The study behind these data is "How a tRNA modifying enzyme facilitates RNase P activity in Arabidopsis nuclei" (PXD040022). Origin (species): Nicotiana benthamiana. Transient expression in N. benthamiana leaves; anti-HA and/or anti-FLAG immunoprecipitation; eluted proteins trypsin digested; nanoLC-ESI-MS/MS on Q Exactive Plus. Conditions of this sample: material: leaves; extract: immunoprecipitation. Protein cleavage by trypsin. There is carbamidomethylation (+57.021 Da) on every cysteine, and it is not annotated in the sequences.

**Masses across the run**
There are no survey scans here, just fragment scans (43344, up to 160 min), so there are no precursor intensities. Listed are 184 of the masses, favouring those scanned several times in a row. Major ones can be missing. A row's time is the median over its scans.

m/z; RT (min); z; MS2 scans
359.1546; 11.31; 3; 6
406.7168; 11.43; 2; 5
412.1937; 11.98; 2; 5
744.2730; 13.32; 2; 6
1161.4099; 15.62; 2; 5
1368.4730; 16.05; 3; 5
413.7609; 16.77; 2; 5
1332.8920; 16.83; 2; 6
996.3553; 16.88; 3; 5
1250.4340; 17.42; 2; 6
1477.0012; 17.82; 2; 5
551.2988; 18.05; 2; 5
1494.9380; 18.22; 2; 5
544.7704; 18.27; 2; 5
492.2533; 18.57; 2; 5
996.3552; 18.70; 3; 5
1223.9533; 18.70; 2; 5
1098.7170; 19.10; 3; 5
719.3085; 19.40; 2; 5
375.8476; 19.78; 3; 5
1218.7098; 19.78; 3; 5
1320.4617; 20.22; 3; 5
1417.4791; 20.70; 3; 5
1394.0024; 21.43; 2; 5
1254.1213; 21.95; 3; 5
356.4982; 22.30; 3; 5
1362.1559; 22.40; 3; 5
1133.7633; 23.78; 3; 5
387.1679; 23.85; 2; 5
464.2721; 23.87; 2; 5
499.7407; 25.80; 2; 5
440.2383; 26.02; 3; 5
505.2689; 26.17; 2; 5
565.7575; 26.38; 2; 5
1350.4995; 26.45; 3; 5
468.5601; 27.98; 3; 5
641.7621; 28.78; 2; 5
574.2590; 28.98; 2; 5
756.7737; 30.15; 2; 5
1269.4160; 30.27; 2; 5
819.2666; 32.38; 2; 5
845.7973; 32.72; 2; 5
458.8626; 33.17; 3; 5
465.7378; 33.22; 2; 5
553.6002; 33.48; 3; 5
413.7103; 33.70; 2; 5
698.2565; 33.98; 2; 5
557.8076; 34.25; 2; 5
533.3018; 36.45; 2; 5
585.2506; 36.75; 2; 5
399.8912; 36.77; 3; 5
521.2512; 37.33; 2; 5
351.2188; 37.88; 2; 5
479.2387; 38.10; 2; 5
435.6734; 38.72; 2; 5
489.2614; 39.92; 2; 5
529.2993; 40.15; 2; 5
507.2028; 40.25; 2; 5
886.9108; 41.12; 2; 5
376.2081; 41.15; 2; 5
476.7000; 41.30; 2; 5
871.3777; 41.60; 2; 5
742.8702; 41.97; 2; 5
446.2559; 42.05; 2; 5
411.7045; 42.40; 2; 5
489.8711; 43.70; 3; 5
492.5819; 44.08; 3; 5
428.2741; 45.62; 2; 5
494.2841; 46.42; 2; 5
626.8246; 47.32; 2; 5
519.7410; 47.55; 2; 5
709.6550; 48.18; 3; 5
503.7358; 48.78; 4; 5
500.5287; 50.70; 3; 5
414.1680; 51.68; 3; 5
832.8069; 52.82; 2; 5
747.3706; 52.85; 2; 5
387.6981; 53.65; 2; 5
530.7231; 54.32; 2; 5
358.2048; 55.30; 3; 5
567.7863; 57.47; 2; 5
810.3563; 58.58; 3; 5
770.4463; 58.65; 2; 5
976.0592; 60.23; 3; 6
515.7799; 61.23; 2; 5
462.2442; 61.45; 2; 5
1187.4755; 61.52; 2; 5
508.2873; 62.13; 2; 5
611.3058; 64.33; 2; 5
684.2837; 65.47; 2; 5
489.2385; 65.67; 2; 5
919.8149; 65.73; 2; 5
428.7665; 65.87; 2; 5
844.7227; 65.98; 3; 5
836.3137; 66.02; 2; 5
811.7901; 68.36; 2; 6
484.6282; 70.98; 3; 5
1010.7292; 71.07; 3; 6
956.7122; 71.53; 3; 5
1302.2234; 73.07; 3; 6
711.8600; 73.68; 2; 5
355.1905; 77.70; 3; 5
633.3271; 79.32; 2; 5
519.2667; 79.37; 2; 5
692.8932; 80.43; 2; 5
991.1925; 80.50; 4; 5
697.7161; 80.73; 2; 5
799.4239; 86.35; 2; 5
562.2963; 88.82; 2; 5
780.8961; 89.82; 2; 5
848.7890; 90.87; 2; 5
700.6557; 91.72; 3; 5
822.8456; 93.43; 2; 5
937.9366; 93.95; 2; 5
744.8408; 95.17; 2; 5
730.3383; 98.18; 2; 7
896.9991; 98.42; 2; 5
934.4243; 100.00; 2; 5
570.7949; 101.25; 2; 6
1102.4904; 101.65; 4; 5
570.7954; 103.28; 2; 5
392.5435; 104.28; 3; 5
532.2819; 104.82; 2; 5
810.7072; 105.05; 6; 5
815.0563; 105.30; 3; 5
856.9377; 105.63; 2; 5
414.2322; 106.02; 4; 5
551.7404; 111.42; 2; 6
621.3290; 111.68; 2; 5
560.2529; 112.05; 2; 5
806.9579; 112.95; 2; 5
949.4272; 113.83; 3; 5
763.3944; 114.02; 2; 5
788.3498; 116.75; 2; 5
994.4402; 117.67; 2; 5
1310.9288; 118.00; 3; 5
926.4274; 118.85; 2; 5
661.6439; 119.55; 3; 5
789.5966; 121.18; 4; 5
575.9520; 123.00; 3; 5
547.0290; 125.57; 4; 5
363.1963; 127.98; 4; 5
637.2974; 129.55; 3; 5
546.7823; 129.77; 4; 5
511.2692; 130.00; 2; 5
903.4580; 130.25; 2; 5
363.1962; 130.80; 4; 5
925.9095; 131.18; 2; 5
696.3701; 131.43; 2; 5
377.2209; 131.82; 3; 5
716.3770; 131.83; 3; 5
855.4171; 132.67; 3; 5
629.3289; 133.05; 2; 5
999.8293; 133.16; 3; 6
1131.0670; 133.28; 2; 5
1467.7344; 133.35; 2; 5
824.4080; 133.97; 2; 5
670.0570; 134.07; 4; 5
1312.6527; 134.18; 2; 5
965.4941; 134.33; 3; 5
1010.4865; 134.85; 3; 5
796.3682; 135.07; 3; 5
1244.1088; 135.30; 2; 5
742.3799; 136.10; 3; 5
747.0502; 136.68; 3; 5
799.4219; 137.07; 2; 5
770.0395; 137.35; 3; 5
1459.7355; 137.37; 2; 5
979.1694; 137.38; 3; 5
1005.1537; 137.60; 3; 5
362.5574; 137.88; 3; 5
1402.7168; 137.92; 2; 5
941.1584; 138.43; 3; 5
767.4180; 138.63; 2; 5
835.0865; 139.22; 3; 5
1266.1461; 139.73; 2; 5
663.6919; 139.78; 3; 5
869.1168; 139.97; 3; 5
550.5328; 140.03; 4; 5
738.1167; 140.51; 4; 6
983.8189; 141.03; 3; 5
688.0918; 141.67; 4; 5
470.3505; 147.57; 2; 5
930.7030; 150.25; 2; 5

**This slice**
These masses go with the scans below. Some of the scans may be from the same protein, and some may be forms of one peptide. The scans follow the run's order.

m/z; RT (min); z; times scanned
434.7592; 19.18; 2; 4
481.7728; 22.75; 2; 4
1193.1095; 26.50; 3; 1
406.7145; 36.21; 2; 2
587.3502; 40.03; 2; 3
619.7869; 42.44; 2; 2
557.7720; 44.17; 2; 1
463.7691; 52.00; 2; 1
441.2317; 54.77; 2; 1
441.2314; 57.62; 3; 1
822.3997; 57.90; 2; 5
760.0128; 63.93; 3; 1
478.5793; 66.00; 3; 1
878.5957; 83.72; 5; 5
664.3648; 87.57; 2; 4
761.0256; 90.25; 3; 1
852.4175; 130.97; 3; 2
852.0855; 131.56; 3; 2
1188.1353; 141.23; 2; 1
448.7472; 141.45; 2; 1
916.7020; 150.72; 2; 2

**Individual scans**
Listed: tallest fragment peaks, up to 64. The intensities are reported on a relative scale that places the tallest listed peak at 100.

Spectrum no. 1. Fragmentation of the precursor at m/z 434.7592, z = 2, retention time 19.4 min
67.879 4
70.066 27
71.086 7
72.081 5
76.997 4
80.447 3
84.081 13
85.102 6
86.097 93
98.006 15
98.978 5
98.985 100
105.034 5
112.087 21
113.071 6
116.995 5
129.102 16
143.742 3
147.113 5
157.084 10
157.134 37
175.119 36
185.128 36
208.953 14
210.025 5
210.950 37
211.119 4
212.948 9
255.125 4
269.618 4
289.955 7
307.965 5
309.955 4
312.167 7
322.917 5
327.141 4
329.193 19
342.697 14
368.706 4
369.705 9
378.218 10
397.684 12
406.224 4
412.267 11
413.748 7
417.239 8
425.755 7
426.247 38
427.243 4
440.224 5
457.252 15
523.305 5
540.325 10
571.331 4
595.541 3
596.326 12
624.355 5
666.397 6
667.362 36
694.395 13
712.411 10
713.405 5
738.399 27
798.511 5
Ranking: {"LAARQPGR": 0.65}
Assignments: [(175.119, "y1+ +R"), (329.193, "y3+ +PG"), (457.252, "y4+ +Q"), (342.697, "y6++ +AR"), (378.218, "y7++ +A"), (185.128, "b2+ +LA"), (412.267, "b4+ +AR"), (540.325, "b5+ +Q"), (694.395, "b7+ +PG"), (312.167, "y3-NH3+"), (440.224, "y4-NH3+"), (596.326, "y5-NH3+"), (667.362, "y6-NH3+"), (738.399, "y7-NH3+"), (369.705, "y7-NH3++"), (157.134, "a2+"), (425.755, "precursor-H2O++"), (426.247, "precursor-NH3++"), (427.243, "AARQ internal"), (70.066, "imm. P"), (86.097, "imm. L/I"), (112.087, "imm. R-NH3")]

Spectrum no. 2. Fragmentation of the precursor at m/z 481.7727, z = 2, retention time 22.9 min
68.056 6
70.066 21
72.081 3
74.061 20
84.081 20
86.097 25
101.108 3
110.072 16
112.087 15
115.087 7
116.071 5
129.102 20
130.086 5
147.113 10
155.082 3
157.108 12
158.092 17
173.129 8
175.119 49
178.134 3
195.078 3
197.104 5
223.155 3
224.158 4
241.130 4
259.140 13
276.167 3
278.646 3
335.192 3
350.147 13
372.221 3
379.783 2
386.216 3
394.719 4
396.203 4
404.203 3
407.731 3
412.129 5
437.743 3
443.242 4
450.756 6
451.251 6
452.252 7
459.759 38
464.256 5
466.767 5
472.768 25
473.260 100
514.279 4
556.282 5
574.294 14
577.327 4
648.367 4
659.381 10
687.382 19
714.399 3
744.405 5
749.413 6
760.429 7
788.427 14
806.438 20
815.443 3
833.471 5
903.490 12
Ranking: {"RGTASTLTR": 0.99}
Assignments: [(175.119, "y1+ +R"), (276.167, "y2+ +T"), (577.327, "y5+ +STL"), (648.367, "y6+ +A"), (749.413, "y7+ +T"), (806.438, "y8+ +G"), (386.216, "b4+"), (574.294, "b6+ +ST"), (687.382, "b7+ +L"), (788.427, "b8+ +T"), (394.719, "b8++"), (157.108, "y1-H2O+"), (158.092, "y1-NH3+"), (259.140, "y2-NH3+"), (372.221, "y3-NH3+"), (197.104, "b2-NH3+"), (556.282, "b6-H2O+"), (278.646, "b6-H2O++"), (335.192, "b7-H2O++"), (659.381, "a7+"), (760.429, "a8+"), (472.768, "precursor-H2O++"), (473.260, "precursor-NH3++"), (74.061, "imm. T"), (86.097, "imm. L/I"), (112.087, "imm. R-NH3")]

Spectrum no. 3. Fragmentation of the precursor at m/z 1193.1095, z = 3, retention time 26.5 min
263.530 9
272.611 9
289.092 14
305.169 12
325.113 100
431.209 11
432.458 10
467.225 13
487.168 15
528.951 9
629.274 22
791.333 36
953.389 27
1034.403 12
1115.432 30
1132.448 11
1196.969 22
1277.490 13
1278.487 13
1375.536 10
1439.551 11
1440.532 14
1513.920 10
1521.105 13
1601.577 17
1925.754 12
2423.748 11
Ranking: no peptide assigned

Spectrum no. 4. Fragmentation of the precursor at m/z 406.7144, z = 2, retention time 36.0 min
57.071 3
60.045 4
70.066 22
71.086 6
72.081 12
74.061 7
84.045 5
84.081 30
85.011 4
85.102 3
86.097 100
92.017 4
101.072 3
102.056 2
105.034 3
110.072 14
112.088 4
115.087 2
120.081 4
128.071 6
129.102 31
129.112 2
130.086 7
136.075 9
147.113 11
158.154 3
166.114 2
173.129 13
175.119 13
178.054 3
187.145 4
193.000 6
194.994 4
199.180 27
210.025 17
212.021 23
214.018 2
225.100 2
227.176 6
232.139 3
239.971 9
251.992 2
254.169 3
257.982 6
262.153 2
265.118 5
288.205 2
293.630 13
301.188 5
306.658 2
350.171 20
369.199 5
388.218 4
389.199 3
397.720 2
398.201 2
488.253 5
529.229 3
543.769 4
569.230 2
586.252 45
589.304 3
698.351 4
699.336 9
Ranking: {"LLGCHGR": 0.99}
Assignments: [(175.119, "y1+ +R"), (232.139, "y2+ +G"), (369.199, "y3+ +H"), (529.229, "y4+ +C"), (265.118, "y4++"), (586.252, "y5+ +G"), (293.630, "y5++"), (699.336, "y6+ +L"), (350.171, "y6++"), (227.176, "b2+ +LL"), (569.230, "y5-NH3+"), (199.180, "a2+"), (398.201, "precursor-NH3++"), (86.097, "imm. L/I"), (110.072, "imm. H"), (112.088, "imm. R-NH3"), (129.112, "imm. R")]

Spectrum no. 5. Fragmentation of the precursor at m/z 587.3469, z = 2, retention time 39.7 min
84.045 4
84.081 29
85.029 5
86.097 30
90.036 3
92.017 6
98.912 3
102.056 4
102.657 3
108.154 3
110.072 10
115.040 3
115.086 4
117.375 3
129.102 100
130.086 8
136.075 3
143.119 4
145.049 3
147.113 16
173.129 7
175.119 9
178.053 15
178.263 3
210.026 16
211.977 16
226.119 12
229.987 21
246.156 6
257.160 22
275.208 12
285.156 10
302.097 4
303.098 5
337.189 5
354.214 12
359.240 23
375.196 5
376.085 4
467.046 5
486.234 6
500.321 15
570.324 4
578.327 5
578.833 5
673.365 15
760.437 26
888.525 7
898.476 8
Ranking: {"GGGIKPYPQKK as its M+1 isotope": 0.98}
Assignments: [(147.113, "y1+ +K"), (275.208, "y2+ +K"), (500.321, "y4+ +PQ"), (760.437, "y6+ +PY"), (888.525, "y7+ +K"), (285.156, "b4+"), (673.365, "b7+ +KPY"), (337.189, "b7++"), (898.476, "b9+ +PQ"), (129.102, "y1-H2O+"), (130.086, "y1-NH3+"), (257.160, "a4+"), (578.327, "precursor-NH3++"), (354.214, "PQK internal"), (486.234, "PYPQ internal"), (84.045, "imm. Q-NH3"), (84.081, "imm. K-NH3"), (86.097, "imm. L/I"), (136.075, "imm. Y"), (578.833, "precursor-NH3++ M+1")]

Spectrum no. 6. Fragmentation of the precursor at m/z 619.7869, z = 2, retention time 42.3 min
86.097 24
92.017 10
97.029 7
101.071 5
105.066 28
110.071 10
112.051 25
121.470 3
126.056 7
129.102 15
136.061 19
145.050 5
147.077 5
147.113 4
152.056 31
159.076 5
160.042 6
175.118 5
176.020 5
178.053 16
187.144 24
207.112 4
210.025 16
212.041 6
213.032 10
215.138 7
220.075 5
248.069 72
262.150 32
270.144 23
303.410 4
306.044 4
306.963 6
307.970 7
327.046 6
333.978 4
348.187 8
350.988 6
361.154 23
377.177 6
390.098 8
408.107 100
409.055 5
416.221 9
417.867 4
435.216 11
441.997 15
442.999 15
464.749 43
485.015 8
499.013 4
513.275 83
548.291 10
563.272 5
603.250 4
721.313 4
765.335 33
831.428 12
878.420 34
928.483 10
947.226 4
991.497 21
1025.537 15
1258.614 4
Ranking: {"SCIISDQSGSGK": 0.99}
Assignments: [(147.113, "y1+ +K"), (348.187, "y4+ +GSG"), (435.216, "y5+ +S"), (563.272, "y6+ +Q"), (765.335, "y8+ +SD"), (878.420, "y9+ +I"), (991.497, "y10+ +I"), (248.069, "b2+ +SC"), (361.154, "b3+ +I"), (129.102, "y1-H2O+"), (220.075, "a2+"), (86.097, "imm. L/I"), (101.071, "imm. Q")]

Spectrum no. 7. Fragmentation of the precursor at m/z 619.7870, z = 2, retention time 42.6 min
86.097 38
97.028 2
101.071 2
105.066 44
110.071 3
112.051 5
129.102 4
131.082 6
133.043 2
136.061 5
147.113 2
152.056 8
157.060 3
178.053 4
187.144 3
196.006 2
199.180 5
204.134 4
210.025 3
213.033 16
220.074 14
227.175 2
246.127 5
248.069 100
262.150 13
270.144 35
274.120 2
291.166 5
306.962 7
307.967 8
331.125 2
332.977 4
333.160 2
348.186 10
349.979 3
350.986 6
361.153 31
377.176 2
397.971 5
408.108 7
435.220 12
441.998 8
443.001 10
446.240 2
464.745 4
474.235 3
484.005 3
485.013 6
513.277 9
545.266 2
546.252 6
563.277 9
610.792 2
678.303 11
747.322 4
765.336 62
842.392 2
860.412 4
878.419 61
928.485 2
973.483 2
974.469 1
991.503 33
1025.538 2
Same precursor as scan 6 and at about the same time. Recurring here: scan 6's b3+, y1+, y4+, y5+, y6+, y8+, y9+ and y10+.
Ranking: {"SCIISDQSGSGK": 0.99}
Assignments: [(147.113, "y1+ +K"), (204.134, "y2+ +G"), (291.166, "y3+ +S"), (348.186, "y4+ +G"), (435.220, "y5+ +S"), (563.277, "y6+ +Q"), (678.303, "y7+ +D"), (765.336, "y8+ +S"), (878.419, "y9+ +I"), (991.503, "y10+ +I"), (248.069, "b2+ +SC"), (361.153, "b3+ +I"), (474.235, "b4+ +I"), (129.102, "y1-H2O+"), (545.266, "y6-H2O+"), (546.252, "y6-NH3+"), (747.322, "y8-H2O+"), (860.412, "y9-H2O+"), (974.469, "y10-NH3+"), (220.074, "a2+"), (333.160, "a3+"), (446.240, "a4+"), (199.180, "II-CO internal"), (227.175, "II internal"), (246.127, "CI-CO internal"), (274.120, "CI internal"), (331.125, "SDQ internal"), (86.097, "imm. L/I"), (101.071, "imm. Q"), (133.043, "imm. C(cam)")]

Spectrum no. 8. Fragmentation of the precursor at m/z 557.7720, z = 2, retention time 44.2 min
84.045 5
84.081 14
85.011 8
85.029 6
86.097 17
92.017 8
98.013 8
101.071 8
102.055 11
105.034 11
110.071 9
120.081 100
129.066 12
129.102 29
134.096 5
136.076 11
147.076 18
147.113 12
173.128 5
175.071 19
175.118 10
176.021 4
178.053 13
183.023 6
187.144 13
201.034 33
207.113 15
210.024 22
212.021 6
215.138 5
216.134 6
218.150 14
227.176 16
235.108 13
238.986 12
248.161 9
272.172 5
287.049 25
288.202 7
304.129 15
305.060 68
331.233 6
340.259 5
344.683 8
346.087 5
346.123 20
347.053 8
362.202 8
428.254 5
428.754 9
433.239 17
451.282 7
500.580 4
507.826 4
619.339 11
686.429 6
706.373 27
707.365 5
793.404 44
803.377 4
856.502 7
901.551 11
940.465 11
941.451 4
Ranking: {"SSFSSSVANTK": 0.99}
Assignments: [(147.113, "y1+ +K"), (248.161, "y2+ +T"), (362.202, "y3+ +N"), (433.239, "y4+ +A"), (619.339, "y6+ +SV"), (706.373, "y7+ +S"), (793.404, "y8+ +S"), (940.465, "y9+ +F"), (175.071, "b2+ +SS"), (129.102, "y1-H2O+"), (344.683, "y7-H2O++"), (304.129, "b3-H2O+"), (147.076, "a2+"), (84.081, "imm. K-NH3"), (120.081, "imm. F")]

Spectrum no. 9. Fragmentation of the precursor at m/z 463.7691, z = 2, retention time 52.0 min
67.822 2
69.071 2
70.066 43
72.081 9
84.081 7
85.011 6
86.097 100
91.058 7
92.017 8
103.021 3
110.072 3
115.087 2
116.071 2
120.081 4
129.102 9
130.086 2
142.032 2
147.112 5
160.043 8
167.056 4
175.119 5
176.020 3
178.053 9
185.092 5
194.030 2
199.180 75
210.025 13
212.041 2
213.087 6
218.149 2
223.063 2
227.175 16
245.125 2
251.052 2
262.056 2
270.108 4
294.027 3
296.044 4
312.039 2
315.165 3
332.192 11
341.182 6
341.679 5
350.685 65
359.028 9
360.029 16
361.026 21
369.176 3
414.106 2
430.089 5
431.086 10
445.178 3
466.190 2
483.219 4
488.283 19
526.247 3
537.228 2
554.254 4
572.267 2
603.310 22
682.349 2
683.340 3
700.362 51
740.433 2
Ranking: {"IIPDGVNAK": 0.99}
Assignments: [(147.112, "y1+ +K"), (218.149, "y2+ +A"), (332.192, "y3+ +N"), (488.283, "y5+ +GV"), (603.310, "y6+ +D"), (700.362, "y7+ +P"), (350.685, "y7++"), (227.175, "b2+ +II"), (129.102, "y1-H2O+"), (130.086, "y1-NH3+"), (315.165, "y3-NH3+"), (682.349, "y7-H2O+"), (683.340, "y7-NH3+"), (341.679, "y7-H2O++"), (199.180, "a2+"), (185.092, "PD-CO internal"), (213.087, "PD internal"), (270.108, "PDG internal"), (369.176, "PDGV internal"), (483.219, "PDGVN internal"), (554.254, "PDGVNA internal"), (70.066, "imm. P"), (72.081, "imm. V"), (84.081, "imm. K-NH3"), (86.097, "imm. L/I")]

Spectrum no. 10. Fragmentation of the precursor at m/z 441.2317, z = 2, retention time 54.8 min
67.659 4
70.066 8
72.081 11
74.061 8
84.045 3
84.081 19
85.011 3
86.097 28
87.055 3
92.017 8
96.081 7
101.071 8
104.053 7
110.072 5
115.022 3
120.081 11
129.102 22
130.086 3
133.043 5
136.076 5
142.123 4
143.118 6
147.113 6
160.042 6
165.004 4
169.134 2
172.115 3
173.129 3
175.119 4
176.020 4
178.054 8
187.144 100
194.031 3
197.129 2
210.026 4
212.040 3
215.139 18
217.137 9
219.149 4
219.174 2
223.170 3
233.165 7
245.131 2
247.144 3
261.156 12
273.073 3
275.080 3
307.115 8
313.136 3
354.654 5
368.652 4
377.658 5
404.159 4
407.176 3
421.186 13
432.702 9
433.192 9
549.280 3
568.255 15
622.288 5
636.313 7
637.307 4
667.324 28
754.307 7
Ranking: {"TIVFCNK": 0.90}
Assignments: [(147.113, "y1+ +K"), (261.156, "y2+ +N"), (421.186, "y3+ +C"), (568.255, "y4+ +F"), (667.324, "y5+ +V"), (215.139, "b2+ +TI"), (129.102, "y1-H2O+"), (130.086, "y1-NH3+"), (404.159, "y3-NH3+"), (197.129, "b2-H2O+"), (74.061, "a1+"), (187.144, "a2+"), (219.149, "VF-CO internal"), (247.144, "VF internal"), (275.080, "CN internal"), (407.176, "VFC internal"), (72.081, "imm. V"), (84.081, "imm. K-NH3"), (86.097, "imm. L/I"), (87.055, "imm. N"), (120.081, "imm. F"), (133.043, "imm. C(cam)")]

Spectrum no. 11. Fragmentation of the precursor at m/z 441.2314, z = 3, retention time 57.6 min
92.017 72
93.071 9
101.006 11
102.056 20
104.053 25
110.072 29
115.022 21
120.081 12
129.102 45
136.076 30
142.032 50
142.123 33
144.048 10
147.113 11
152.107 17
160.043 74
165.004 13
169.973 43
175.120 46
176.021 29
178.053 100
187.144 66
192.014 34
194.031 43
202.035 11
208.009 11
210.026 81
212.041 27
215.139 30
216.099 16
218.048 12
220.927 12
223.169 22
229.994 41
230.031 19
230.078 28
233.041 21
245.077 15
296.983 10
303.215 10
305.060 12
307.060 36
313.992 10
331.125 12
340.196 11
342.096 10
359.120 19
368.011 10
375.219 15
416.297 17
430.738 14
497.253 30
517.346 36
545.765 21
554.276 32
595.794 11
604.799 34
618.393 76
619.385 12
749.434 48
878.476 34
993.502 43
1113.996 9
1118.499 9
Ranking: {"LTNDEMTTLKR": 0.99}
Assignments: [(175.120, "y1+ +R"), (303.215, "y2+ +K"), (416.297, "y3+ +L"), (517.346, "y4+ +T"), (618.393, "y5+ +T"), (749.434, "y6+ +M"), (375.219, "y6++"), (878.476, "y7+ +E"), (993.502, "y8+ +D"), (497.253, "y8++"), (554.276, "y9++ +N"), (604.799, "y10++ +T"), (215.139, "b2+ +LT"), (430.738, "y7-H2O++"), (545.765, "y9-NH3++"), (595.794, "y10-H2O++"), (187.144, "a2+"), (331.125, "TND internal"), (359.120, "NDE internal"), (102.056, "imm. E"), (104.053, "imm. M")]

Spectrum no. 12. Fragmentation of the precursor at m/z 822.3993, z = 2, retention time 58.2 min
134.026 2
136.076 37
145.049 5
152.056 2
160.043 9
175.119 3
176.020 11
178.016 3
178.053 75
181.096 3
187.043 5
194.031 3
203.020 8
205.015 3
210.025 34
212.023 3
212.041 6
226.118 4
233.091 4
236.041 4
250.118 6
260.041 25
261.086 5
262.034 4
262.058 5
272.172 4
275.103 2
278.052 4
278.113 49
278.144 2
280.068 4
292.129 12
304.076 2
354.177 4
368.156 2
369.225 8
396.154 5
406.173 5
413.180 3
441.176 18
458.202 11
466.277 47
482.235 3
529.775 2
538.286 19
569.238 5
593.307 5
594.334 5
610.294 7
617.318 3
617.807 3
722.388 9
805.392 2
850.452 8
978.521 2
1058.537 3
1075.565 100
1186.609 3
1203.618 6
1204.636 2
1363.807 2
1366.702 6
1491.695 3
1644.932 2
Ranking: {"YNYQPQQQQPPPR": 0.99}
Assignments: [(175.119, "y1+ +R"), (272.172, "y2+ +P"), (369.225, "y3+ +P"), (466.277, "y4+ +P"), (594.334, "y5+ +Q"), (722.388, "y6+ +Q"), (850.452, "y7+ +Q"), (978.521, "y8+ +Q"), (1075.565, "y9+ +P"), (538.286, "y9++"), (1203.618, "y10+ +Q"), (1366.702, "y11+ +Y"), (278.113, "b2+ +YN"), (441.176, "b3+ +Y"), (569.238, "b4+ +Q"), (1058.537, "y9-NH3+"), (529.775, "y9-NH3++"), (1186.609, "y10-NH3+"), (261.086, "b2-NH3+"), (250.118, "a2+"), (413.180, "a3+"), (226.118, "QP internal"), (292.129, "YQ internal"), (354.177, "QPQ internal"), (406.173, "NYQ internal"), (482.235, "QPQQ internal"), (610.294, "PQQQQ internal"), (136.076, "imm. Y")]

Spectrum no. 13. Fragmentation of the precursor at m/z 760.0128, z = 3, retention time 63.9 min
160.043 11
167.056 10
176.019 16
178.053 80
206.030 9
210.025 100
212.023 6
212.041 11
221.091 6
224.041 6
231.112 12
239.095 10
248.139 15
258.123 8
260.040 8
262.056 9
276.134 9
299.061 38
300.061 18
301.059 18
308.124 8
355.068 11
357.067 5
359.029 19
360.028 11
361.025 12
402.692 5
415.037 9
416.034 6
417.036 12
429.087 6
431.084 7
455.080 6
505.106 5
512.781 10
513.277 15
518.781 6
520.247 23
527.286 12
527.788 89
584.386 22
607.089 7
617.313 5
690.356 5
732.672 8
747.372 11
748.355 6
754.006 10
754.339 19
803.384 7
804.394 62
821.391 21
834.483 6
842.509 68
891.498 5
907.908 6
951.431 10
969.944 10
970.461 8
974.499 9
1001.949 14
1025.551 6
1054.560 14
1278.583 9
Ranking: {"QFTSSSSM(+15.99)KGSCGIGGGIGGGSSR": 0.90}
Assignments: [(520.247, "y6+"), (690.356, "y8+ +GI"), (747.372, "y9+ +G"), (804.394, "y10+ +G"), (974.499, "y12+ +GI"), (1278.583, "y15+ +GSC"), (907.908, "y20++"), (951.431, "y21++ +S"), (1001.949, "y22++ +T"), (276.134, "b2+ +QF"), (969.944, "y22-CH4SO++"), (258.123, "b2-H2O+"), (248.139, "a2+"), (754.006, "precursor-H2O+++"), (754.339, "precursor-NH3+++")]

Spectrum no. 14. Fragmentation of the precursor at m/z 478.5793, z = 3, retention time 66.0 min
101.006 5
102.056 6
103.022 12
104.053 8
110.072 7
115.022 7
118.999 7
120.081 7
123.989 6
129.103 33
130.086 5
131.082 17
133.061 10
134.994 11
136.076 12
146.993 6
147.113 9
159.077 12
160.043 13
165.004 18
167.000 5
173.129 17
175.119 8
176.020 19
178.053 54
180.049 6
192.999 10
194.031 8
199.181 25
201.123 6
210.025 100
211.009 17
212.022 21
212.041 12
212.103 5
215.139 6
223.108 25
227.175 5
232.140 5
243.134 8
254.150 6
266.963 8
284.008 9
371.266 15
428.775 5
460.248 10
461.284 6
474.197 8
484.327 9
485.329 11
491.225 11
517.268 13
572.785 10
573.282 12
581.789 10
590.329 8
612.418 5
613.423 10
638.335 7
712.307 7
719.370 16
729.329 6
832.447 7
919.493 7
Ranking: {"ASLENSLEETKGR": 0.99}
Assignments: [(175.119, "y1+ +R"), (232.140, "y2+ +G"), (461.284, "y4+ +TK"), (590.329, "y5+ +E"), (719.370, "y6+ +E"), (832.447, "y7+ +L"), (919.493, "y8+ +S"), (460.248, "y8++"), (517.268, "y9++ +N"), (581.789, "y10++ +E"), (638.335, "y11++ +L"), (159.077, "b2+ +AS"), (572.785, "y10-H2O++"), (573.282, "y10-NH3++"), (254.150, "b3-H2O+"), (131.082, "a2+"), (102.056, "imm. E")]

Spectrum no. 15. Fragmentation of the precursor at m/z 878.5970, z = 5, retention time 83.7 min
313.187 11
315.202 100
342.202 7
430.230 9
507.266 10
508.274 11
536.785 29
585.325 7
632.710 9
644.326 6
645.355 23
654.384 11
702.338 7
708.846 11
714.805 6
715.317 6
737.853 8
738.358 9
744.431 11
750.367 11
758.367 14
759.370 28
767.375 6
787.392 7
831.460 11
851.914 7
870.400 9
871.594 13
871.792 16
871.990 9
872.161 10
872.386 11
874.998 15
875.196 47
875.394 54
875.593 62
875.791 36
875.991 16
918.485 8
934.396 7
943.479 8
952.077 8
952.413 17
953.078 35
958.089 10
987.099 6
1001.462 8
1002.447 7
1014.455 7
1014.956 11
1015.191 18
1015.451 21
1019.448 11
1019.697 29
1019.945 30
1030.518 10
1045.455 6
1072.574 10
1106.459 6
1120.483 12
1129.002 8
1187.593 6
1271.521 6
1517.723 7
Ranking: unidentified

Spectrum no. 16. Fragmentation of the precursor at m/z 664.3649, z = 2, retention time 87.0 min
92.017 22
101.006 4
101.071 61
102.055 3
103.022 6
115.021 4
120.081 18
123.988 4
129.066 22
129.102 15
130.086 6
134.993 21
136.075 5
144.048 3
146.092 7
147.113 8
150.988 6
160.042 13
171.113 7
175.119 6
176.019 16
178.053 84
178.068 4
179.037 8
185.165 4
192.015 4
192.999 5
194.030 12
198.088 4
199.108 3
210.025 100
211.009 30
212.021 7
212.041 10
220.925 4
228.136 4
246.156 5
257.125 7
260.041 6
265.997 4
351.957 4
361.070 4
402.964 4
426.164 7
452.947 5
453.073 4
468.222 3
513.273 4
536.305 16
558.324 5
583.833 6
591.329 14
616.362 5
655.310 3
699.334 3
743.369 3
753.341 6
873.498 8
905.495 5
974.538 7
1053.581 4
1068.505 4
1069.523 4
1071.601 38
Ranking: {"GAQPTGTVQDILK": 0.99}
Assignments: [(147.113, "y1+ +K"), (616.362, "y5+"), (873.498, "y8+ +GTV"), (974.538, "y9+ +T"), (1071.601, "y10+ +P"), (536.305, "y10++"), (129.066, "b2+ +GA"), (257.125, "b3+ +Q"), (129.102, "y1-H2O+"), (130.086, "y1-NH3+"), (1053.581, "y10-H2O+"), (591.329, "y11-H2O++"), (101.071, "a2+")]

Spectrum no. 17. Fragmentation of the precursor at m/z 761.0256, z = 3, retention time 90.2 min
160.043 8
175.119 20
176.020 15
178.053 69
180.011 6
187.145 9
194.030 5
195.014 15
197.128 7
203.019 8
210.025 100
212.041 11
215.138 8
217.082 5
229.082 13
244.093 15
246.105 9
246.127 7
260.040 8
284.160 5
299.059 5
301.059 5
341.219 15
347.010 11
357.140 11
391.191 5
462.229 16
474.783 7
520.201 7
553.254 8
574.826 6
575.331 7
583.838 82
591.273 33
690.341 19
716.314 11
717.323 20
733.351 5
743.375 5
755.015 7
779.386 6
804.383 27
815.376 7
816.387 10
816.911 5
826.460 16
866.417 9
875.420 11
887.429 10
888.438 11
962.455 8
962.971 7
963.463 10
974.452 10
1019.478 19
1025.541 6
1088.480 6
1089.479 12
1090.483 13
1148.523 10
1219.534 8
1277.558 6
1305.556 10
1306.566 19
Ranking: {"(+42.01)-ADQYEKKVEEGSANVEATDR": 0.99}
Assignments: [(175.119, "y1+ +R"), (391.191, "y3+ +TD"), (462.229, "y4+ +A"), (591.273, "y5+ +E"), (690.341, "y6+ +V"), (804.383, "y7+ +N"), (875.420, "y8+ +A"), (962.455, "y9+ +S"), (1019.478, "y10+ +G"), (1148.523, "y11+ +E"), (1277.558, "y12+ +E"), (816.911, "y15++ +KKV"), (962.971, "y17++ +YE"), (229.082, "b2+ +(+42.01)-AD"), (357.140, "b3+ +Q"), (520.201, "b4+ +Y"), (887.429, "b7-H2O+"), (755.015, "precursor-H2O+++"), (888.438, "b7-H2O+ M+1"), (963.463, "y9+ M+1")]

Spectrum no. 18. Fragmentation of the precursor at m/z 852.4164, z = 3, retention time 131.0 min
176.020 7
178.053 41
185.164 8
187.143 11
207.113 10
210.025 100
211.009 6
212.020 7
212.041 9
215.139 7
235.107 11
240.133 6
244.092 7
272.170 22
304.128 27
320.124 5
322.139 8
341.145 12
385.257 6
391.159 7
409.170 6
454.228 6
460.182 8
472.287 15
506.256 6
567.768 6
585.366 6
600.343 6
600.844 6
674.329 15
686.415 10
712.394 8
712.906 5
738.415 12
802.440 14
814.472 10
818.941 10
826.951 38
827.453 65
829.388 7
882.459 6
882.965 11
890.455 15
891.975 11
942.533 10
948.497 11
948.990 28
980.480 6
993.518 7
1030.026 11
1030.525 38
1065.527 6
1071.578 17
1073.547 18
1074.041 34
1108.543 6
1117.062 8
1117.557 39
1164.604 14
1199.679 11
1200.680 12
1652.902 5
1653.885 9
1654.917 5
Ranking: {"SSFSSYN(+0.98)EPDQLKEQQTLSLPR": 0.50, "SSFSSYNEPDQ(+0.98)LKEQQTLSLPR": 0.35, "SSFSSYNEPDQLKEQQTLSLPR as its M+1 isotope": 0.10}
Assignments for the first candidate: [(272.170, "y2+ +PR"), (385.257, "y3+ +L"), (472.287, "y4+ +S"), (585.366, "y5+ +L"), (686.415, "y6+ +T"), (814.472, "y7+ +Q"), (942.533, "y8+ +Q"), (1071.578, "y9+ +E"), (1199.679, "y10+ +K"), (600.343, "y10++"), (1652.902, "y14+"), (826.951, "y14++"), (948.990, "y16++ +N(+0.98)E"), (1030.525, "y17++ +Y"), (1074.041, "y18++ +S"), (1117.557, "y19++ +S"), (322.139, "b3+ +SSF"), (409.170, "b4+ +S"), (712.394, "y12-NH3++"), (882.459, "y15-H2O++"), (882.965, "y15-NH3++"), (1065.527, "y18-NH3++"), (1108.543, "y19-H2O++"), (304.128, "b3-H2O+"), (391.159, "b4-H2O+"), (187.143, "TL-CO internal"), (207.113, "SF-CO internal"), (215.139, "TL internal"), (235.107, "SF internal"), (244.092, "DQ internal"), (341.145, "PDQ internal"), (454.228, "PDQL internal"), (600.844, "y10++ M+1"), (827.453, "y14++ M+1"), (1200.680, "y10+ M+1")]

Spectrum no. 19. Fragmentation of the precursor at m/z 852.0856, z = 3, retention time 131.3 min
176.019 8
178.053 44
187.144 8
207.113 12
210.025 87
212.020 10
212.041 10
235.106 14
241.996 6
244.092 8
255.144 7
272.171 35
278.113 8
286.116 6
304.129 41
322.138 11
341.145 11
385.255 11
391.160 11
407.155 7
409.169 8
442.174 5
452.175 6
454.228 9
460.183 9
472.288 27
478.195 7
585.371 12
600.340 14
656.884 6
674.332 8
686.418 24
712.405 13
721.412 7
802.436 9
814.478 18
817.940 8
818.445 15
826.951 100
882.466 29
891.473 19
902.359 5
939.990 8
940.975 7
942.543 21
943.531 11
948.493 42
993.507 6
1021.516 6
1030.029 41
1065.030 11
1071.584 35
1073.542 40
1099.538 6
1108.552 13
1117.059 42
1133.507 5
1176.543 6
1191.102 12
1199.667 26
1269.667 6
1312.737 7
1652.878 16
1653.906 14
Ranking: {"SSFSSYNEPDQLKEQQTLSLPR": 0.99}
Assignments: [(272.171, "y2+ +PR"), (385.255, "y3+ +L"), (472.288, "y4+ +S"), (585.371, "y5+ +L"), (686.418, "y6+ +T"), (814.478, "y7+ +Q"), (942.543, "y8+ +Q"), (1071.584, "y9+ +E"), (1199.667, "y10+ +K"), (600.340, "y10++"), (656.884, "y11++ +L"), (826.951, "y14++ +PDQ"), (891.473, "y15++ +E"), (948.493, "y16++ +N"), (1030.029, "y17++ +Y"), (1073.542, "y18++ +S"), (1117.059, "y19++ +S"), (322.138, "b3+ +SSF"), (409.169, "b4+ +S"), (902.359, "b8+"), (255.144, "y2-NH3+"), (712.405, "y12-NH3++"), (817.940, "y14-H2O++"), (818.445, "y14-NH3++"), (882.466, "y15-H2O++"), (1021.516, "y17-NH3++"), (1065.030, "y18-NH3++"), (1108.552, "y19-NH3++"), (304.129, "b3-H2O+"), (391.160, "b4-H2O+"), (478.195, "b5-H2O+"), (207.113, "SF-CO internal"), (235.106, "SF internal"), (244.092, "NE internal"), (278.113, "YN internal"), (341.145, "NEP internal"), (407.155, "YNE internal"), (452.175, "SSYN internal"), (454.228, "PDQL internal")]

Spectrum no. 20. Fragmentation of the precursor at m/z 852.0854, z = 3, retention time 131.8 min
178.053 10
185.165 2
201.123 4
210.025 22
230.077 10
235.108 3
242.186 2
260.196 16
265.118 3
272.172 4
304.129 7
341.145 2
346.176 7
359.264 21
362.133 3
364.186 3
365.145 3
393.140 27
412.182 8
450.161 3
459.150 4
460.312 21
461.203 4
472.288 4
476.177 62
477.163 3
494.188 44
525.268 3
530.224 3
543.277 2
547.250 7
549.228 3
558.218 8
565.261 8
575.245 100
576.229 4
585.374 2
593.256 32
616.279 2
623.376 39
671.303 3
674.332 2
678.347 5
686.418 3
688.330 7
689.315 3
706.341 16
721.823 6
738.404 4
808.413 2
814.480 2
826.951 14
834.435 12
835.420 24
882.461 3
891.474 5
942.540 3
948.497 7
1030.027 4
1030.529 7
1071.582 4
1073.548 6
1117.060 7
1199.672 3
The same precursor as scan 19 and at about the same time. Recurring here: that scan's y9+, y10+, y14++, y15++, y16++, y17++, y18++ and y19++.
Ranking: {"SSFSSYNEPDQLKEQQTLSLPR": 0.90}
Assignments: [(272.172, "y2+ +PR"), (472.288, "y4+ +SL"), (585.374, "y5+ +L"), (686.418, "y6+ +T"), (814.480, "y7+ +Q"), (942.540, "y8+ +Q"), (1071.582, "y9+ +E"), (1199.672, "y10+ +K"), (826.951, "y14++"), (891.474, "y15++ +E"), (948.497, "y16++ +N"), (1030.027, "y17++ +Y"), (1073.548, "y18++ +S"), (1117.060, "y19++ +S"), (882.461, "y15-H2O++"), (304.129, "b3-H2O+"), (1030.529, "y17++ M+1")]

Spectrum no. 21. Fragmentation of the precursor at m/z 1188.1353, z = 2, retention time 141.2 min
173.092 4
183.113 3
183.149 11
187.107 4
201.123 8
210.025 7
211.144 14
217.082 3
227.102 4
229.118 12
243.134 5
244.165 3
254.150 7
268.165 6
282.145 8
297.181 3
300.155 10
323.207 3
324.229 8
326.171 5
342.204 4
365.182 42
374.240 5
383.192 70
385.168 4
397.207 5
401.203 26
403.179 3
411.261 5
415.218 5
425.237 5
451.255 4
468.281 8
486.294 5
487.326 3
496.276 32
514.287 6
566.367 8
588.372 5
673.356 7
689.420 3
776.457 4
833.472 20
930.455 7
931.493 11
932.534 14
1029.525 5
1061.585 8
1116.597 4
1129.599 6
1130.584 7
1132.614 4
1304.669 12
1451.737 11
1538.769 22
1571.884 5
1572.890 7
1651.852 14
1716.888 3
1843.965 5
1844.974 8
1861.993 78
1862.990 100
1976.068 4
Ranking: {"EVATIPILSFDGAEVGSTTLNLK": 0.99}
Assignments: [(374.240, "y3+ +NLK"), (487.326, "y4+ +L"), (588.372, "y5+ +T"), (689.420, "y6+ +T"), (776.457, "y7+ +S"), (833.472, "y8+ +G"), (932.534, "y9+ +V"), (1061.585, "y10+ +E"), (1132.614, "y11+ +A"), (1304.669, "y13+ +DG"), (1451.737, "y14+ +F"), (1538.769, "y15+ +S"), (1651.852, "y16+ +L"), (1861.993, "y18+ +PI"), (931.493, "y18++"), (229.118, "b2+ +EV"), (300.155, "b3+ +A"), (401.203, "b4+ +T"), (514.287, "b5+ +I"), (1843.965, "y18-H2O+"), (1844.974, "y18-NH3+"), (282.145, "b3-H2O+"), (383.192, "b4-H2O+"), (496.276, "b5-H2O+"), (201.123, "a2+"), (486.294, "a5+"), (173.092, "AT internal"), (183.149, "IP-CO internal"), (211.144, "IP internal"), (324.229, "IPI internal"), (411.261, "PILS internal"), (673.356, "PILSFD internal"), (1862.990, "y18+ M+1")]

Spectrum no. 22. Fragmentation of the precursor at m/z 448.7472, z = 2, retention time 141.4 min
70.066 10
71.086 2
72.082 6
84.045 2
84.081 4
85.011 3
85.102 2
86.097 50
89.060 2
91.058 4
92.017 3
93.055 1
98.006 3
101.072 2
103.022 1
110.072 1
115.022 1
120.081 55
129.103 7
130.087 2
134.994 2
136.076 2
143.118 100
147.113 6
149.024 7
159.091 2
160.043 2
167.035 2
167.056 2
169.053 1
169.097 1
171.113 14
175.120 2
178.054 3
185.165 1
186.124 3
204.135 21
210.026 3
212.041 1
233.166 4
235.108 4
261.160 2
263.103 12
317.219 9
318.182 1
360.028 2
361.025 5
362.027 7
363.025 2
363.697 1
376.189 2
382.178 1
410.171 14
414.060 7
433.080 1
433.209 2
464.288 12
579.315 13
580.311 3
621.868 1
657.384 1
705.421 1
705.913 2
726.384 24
Ranking: {"GLFDFIGK": 0.50, "GLFDFLGK": 0.50}
Assignments for the first candidate: [(147.113, "y1+ +K"), (204.135, "y2+ +G"), (317.219, "y3+ +I"), (464.288, "y4+ +F"), (579.315, "y5+ +D"), (726.384, "y6+ +F"), (363.697, "y6++"), (171.113, "b2+ +GL"), (318.182, "b3+ +F"), (433.209, "b4+ +D"), (129.103, "y1-H2O+"), (130.087, "y1-NH3+"), (186.124, "y2-H2O+"), (143.118, "a2+"), (233.166, "LF-CO internal"), (235.108, "FD-CO internal"), (261.160, "LF internal"), (263.103, "FD internal"), (376.189, "LFD internal"), (410.171, "FDF internal"), (84.081, "imm. K-NH3"), (86.097, "imm. L/I"), (120.081, "imm. F")]

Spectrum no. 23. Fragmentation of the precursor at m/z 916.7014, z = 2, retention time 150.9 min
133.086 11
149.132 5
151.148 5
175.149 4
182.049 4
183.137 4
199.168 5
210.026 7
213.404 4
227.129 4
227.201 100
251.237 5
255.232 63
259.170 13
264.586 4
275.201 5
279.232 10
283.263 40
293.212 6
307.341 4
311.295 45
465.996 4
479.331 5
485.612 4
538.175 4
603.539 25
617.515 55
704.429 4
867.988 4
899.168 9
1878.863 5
Ranking: none found

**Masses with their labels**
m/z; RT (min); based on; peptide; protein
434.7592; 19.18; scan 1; LAARQPGR (uncertain); RPL10, if the peptide is right
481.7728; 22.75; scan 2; RGTASTLTR; RPL4
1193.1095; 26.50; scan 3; unknown; -
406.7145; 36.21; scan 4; LLGCHGR; RPL10
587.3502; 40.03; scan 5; GGGIKPYPQKK as its M+1 isotope; RPL4
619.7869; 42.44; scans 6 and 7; SCIISDQSGSGK; DEAD-box ATP-dependent RNA helicase 50 isoform X1 (A0A1U7VDH0)
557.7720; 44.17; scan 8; SSFSSSVANTK; Chloroplastic group IIA intron splicing facilitator CRS1, chloroplastic (A0A1U7VLY5)
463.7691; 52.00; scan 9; IIPDGVNAK; a variant or close relative of RPL10
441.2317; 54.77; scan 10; TIVFCNK; DEAD-box ATP-dependent RNA helicase 50 isoform X1 (A0A1U7VDH0)
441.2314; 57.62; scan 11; LTNDEMTTLKR; Chloroplastic group IIA intron splicing facilitator CRS1, chloroplastic (A0A1U7VLY5)
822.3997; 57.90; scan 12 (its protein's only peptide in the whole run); YNYQPQQQQPPPR; Nucleolar protein 3-like (A0A1U7X6S7) (rests on one peptide)
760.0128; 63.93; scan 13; QFTSSSSM(+15.99)KGSCGIGGGIGGGSSR; KRT14 of Homo sapiens (or a close relative), a contaminant
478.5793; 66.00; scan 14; ASLENSLEETKGR; KRT14 of Homo sapiens (or a close relative), a contaminant
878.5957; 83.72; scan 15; unknown; -
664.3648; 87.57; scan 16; GAQPTGTVQDILK; rps16
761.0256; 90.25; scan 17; (+42.01)-ADQYEKKVEEGSANVEATDR; Phosphoprotein ECPP44-like (A0A1U7XVW3)
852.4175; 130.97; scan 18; SSFSSYN(+0.98)EPDQLKEQQTLSLPR (modification uncertain); DEAD-box ATP-dependent RNA helicase 50 isoform X1 (A0A1U7VDH0)
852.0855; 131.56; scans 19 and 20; SSFSSYNEPDQLKEQQTLSLPR; DEAD-box ATP-dependent RNA helicase 50 isoform X1 (A0A1U7VDH0)
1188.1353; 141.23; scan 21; EVATIPILSFDGAEVGSTTLNLK; RPL4
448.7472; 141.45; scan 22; GLFDFIGK (I or L uncertain); Phosphoprotein ECPP44-like (A0A1U7XVW3)
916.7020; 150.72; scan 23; unknown; -

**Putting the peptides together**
- Scans 2, 5 and 21: 3 peptides of Large ribosomal subunit protein uL4c (RPL4, O80361, Nicotiana tabacum). These scans cover residues 44-66, 90-98 and 103-113 of its 282 residues.
- Scans 4 and 9: 2 peptides of Large ribosomal subunit protein uL16 (RPL10, Q40592, Nicotiana tabacum) or of its close relatives. Scan 1 may belong here too.
- Scans 6, 7, 10, 18, 19 and 20: 3 peptides of DEAD-box ATP-dependent RNA helicase 50 isoform X1 (LOC104217536, A0A1U7VDH0, Nicotiana sylvestris). These scans cover residues 166-187, 322-333 and 547-553 of its 687 residues.
- Scans 8 and 11: 2 peptides of Chloroplastic group IIA intron splicing facilitator CRS1, chloroplastic (LOC104214837, A0A1U7VLY5, Nicotiana sylvestris). These scans cover residues 385-395 and 496-506 of its 1051 residues.
- Scans 13 and 14: 2 peptides of Keratin, type I cytoskeletal 14 (KRT14, P02533, Homo sapiens), a common contaminant. These scans cover residues 7-30 and 353-365 of its 472 residues.
- Scans 17 and 22: 2 peptides of Phosphoprotein ECPP44-like (LOC104241814, A0A1U7XVW3, Nicotiana sylvestris). These scans cover residues 2-29 of its 208 residues.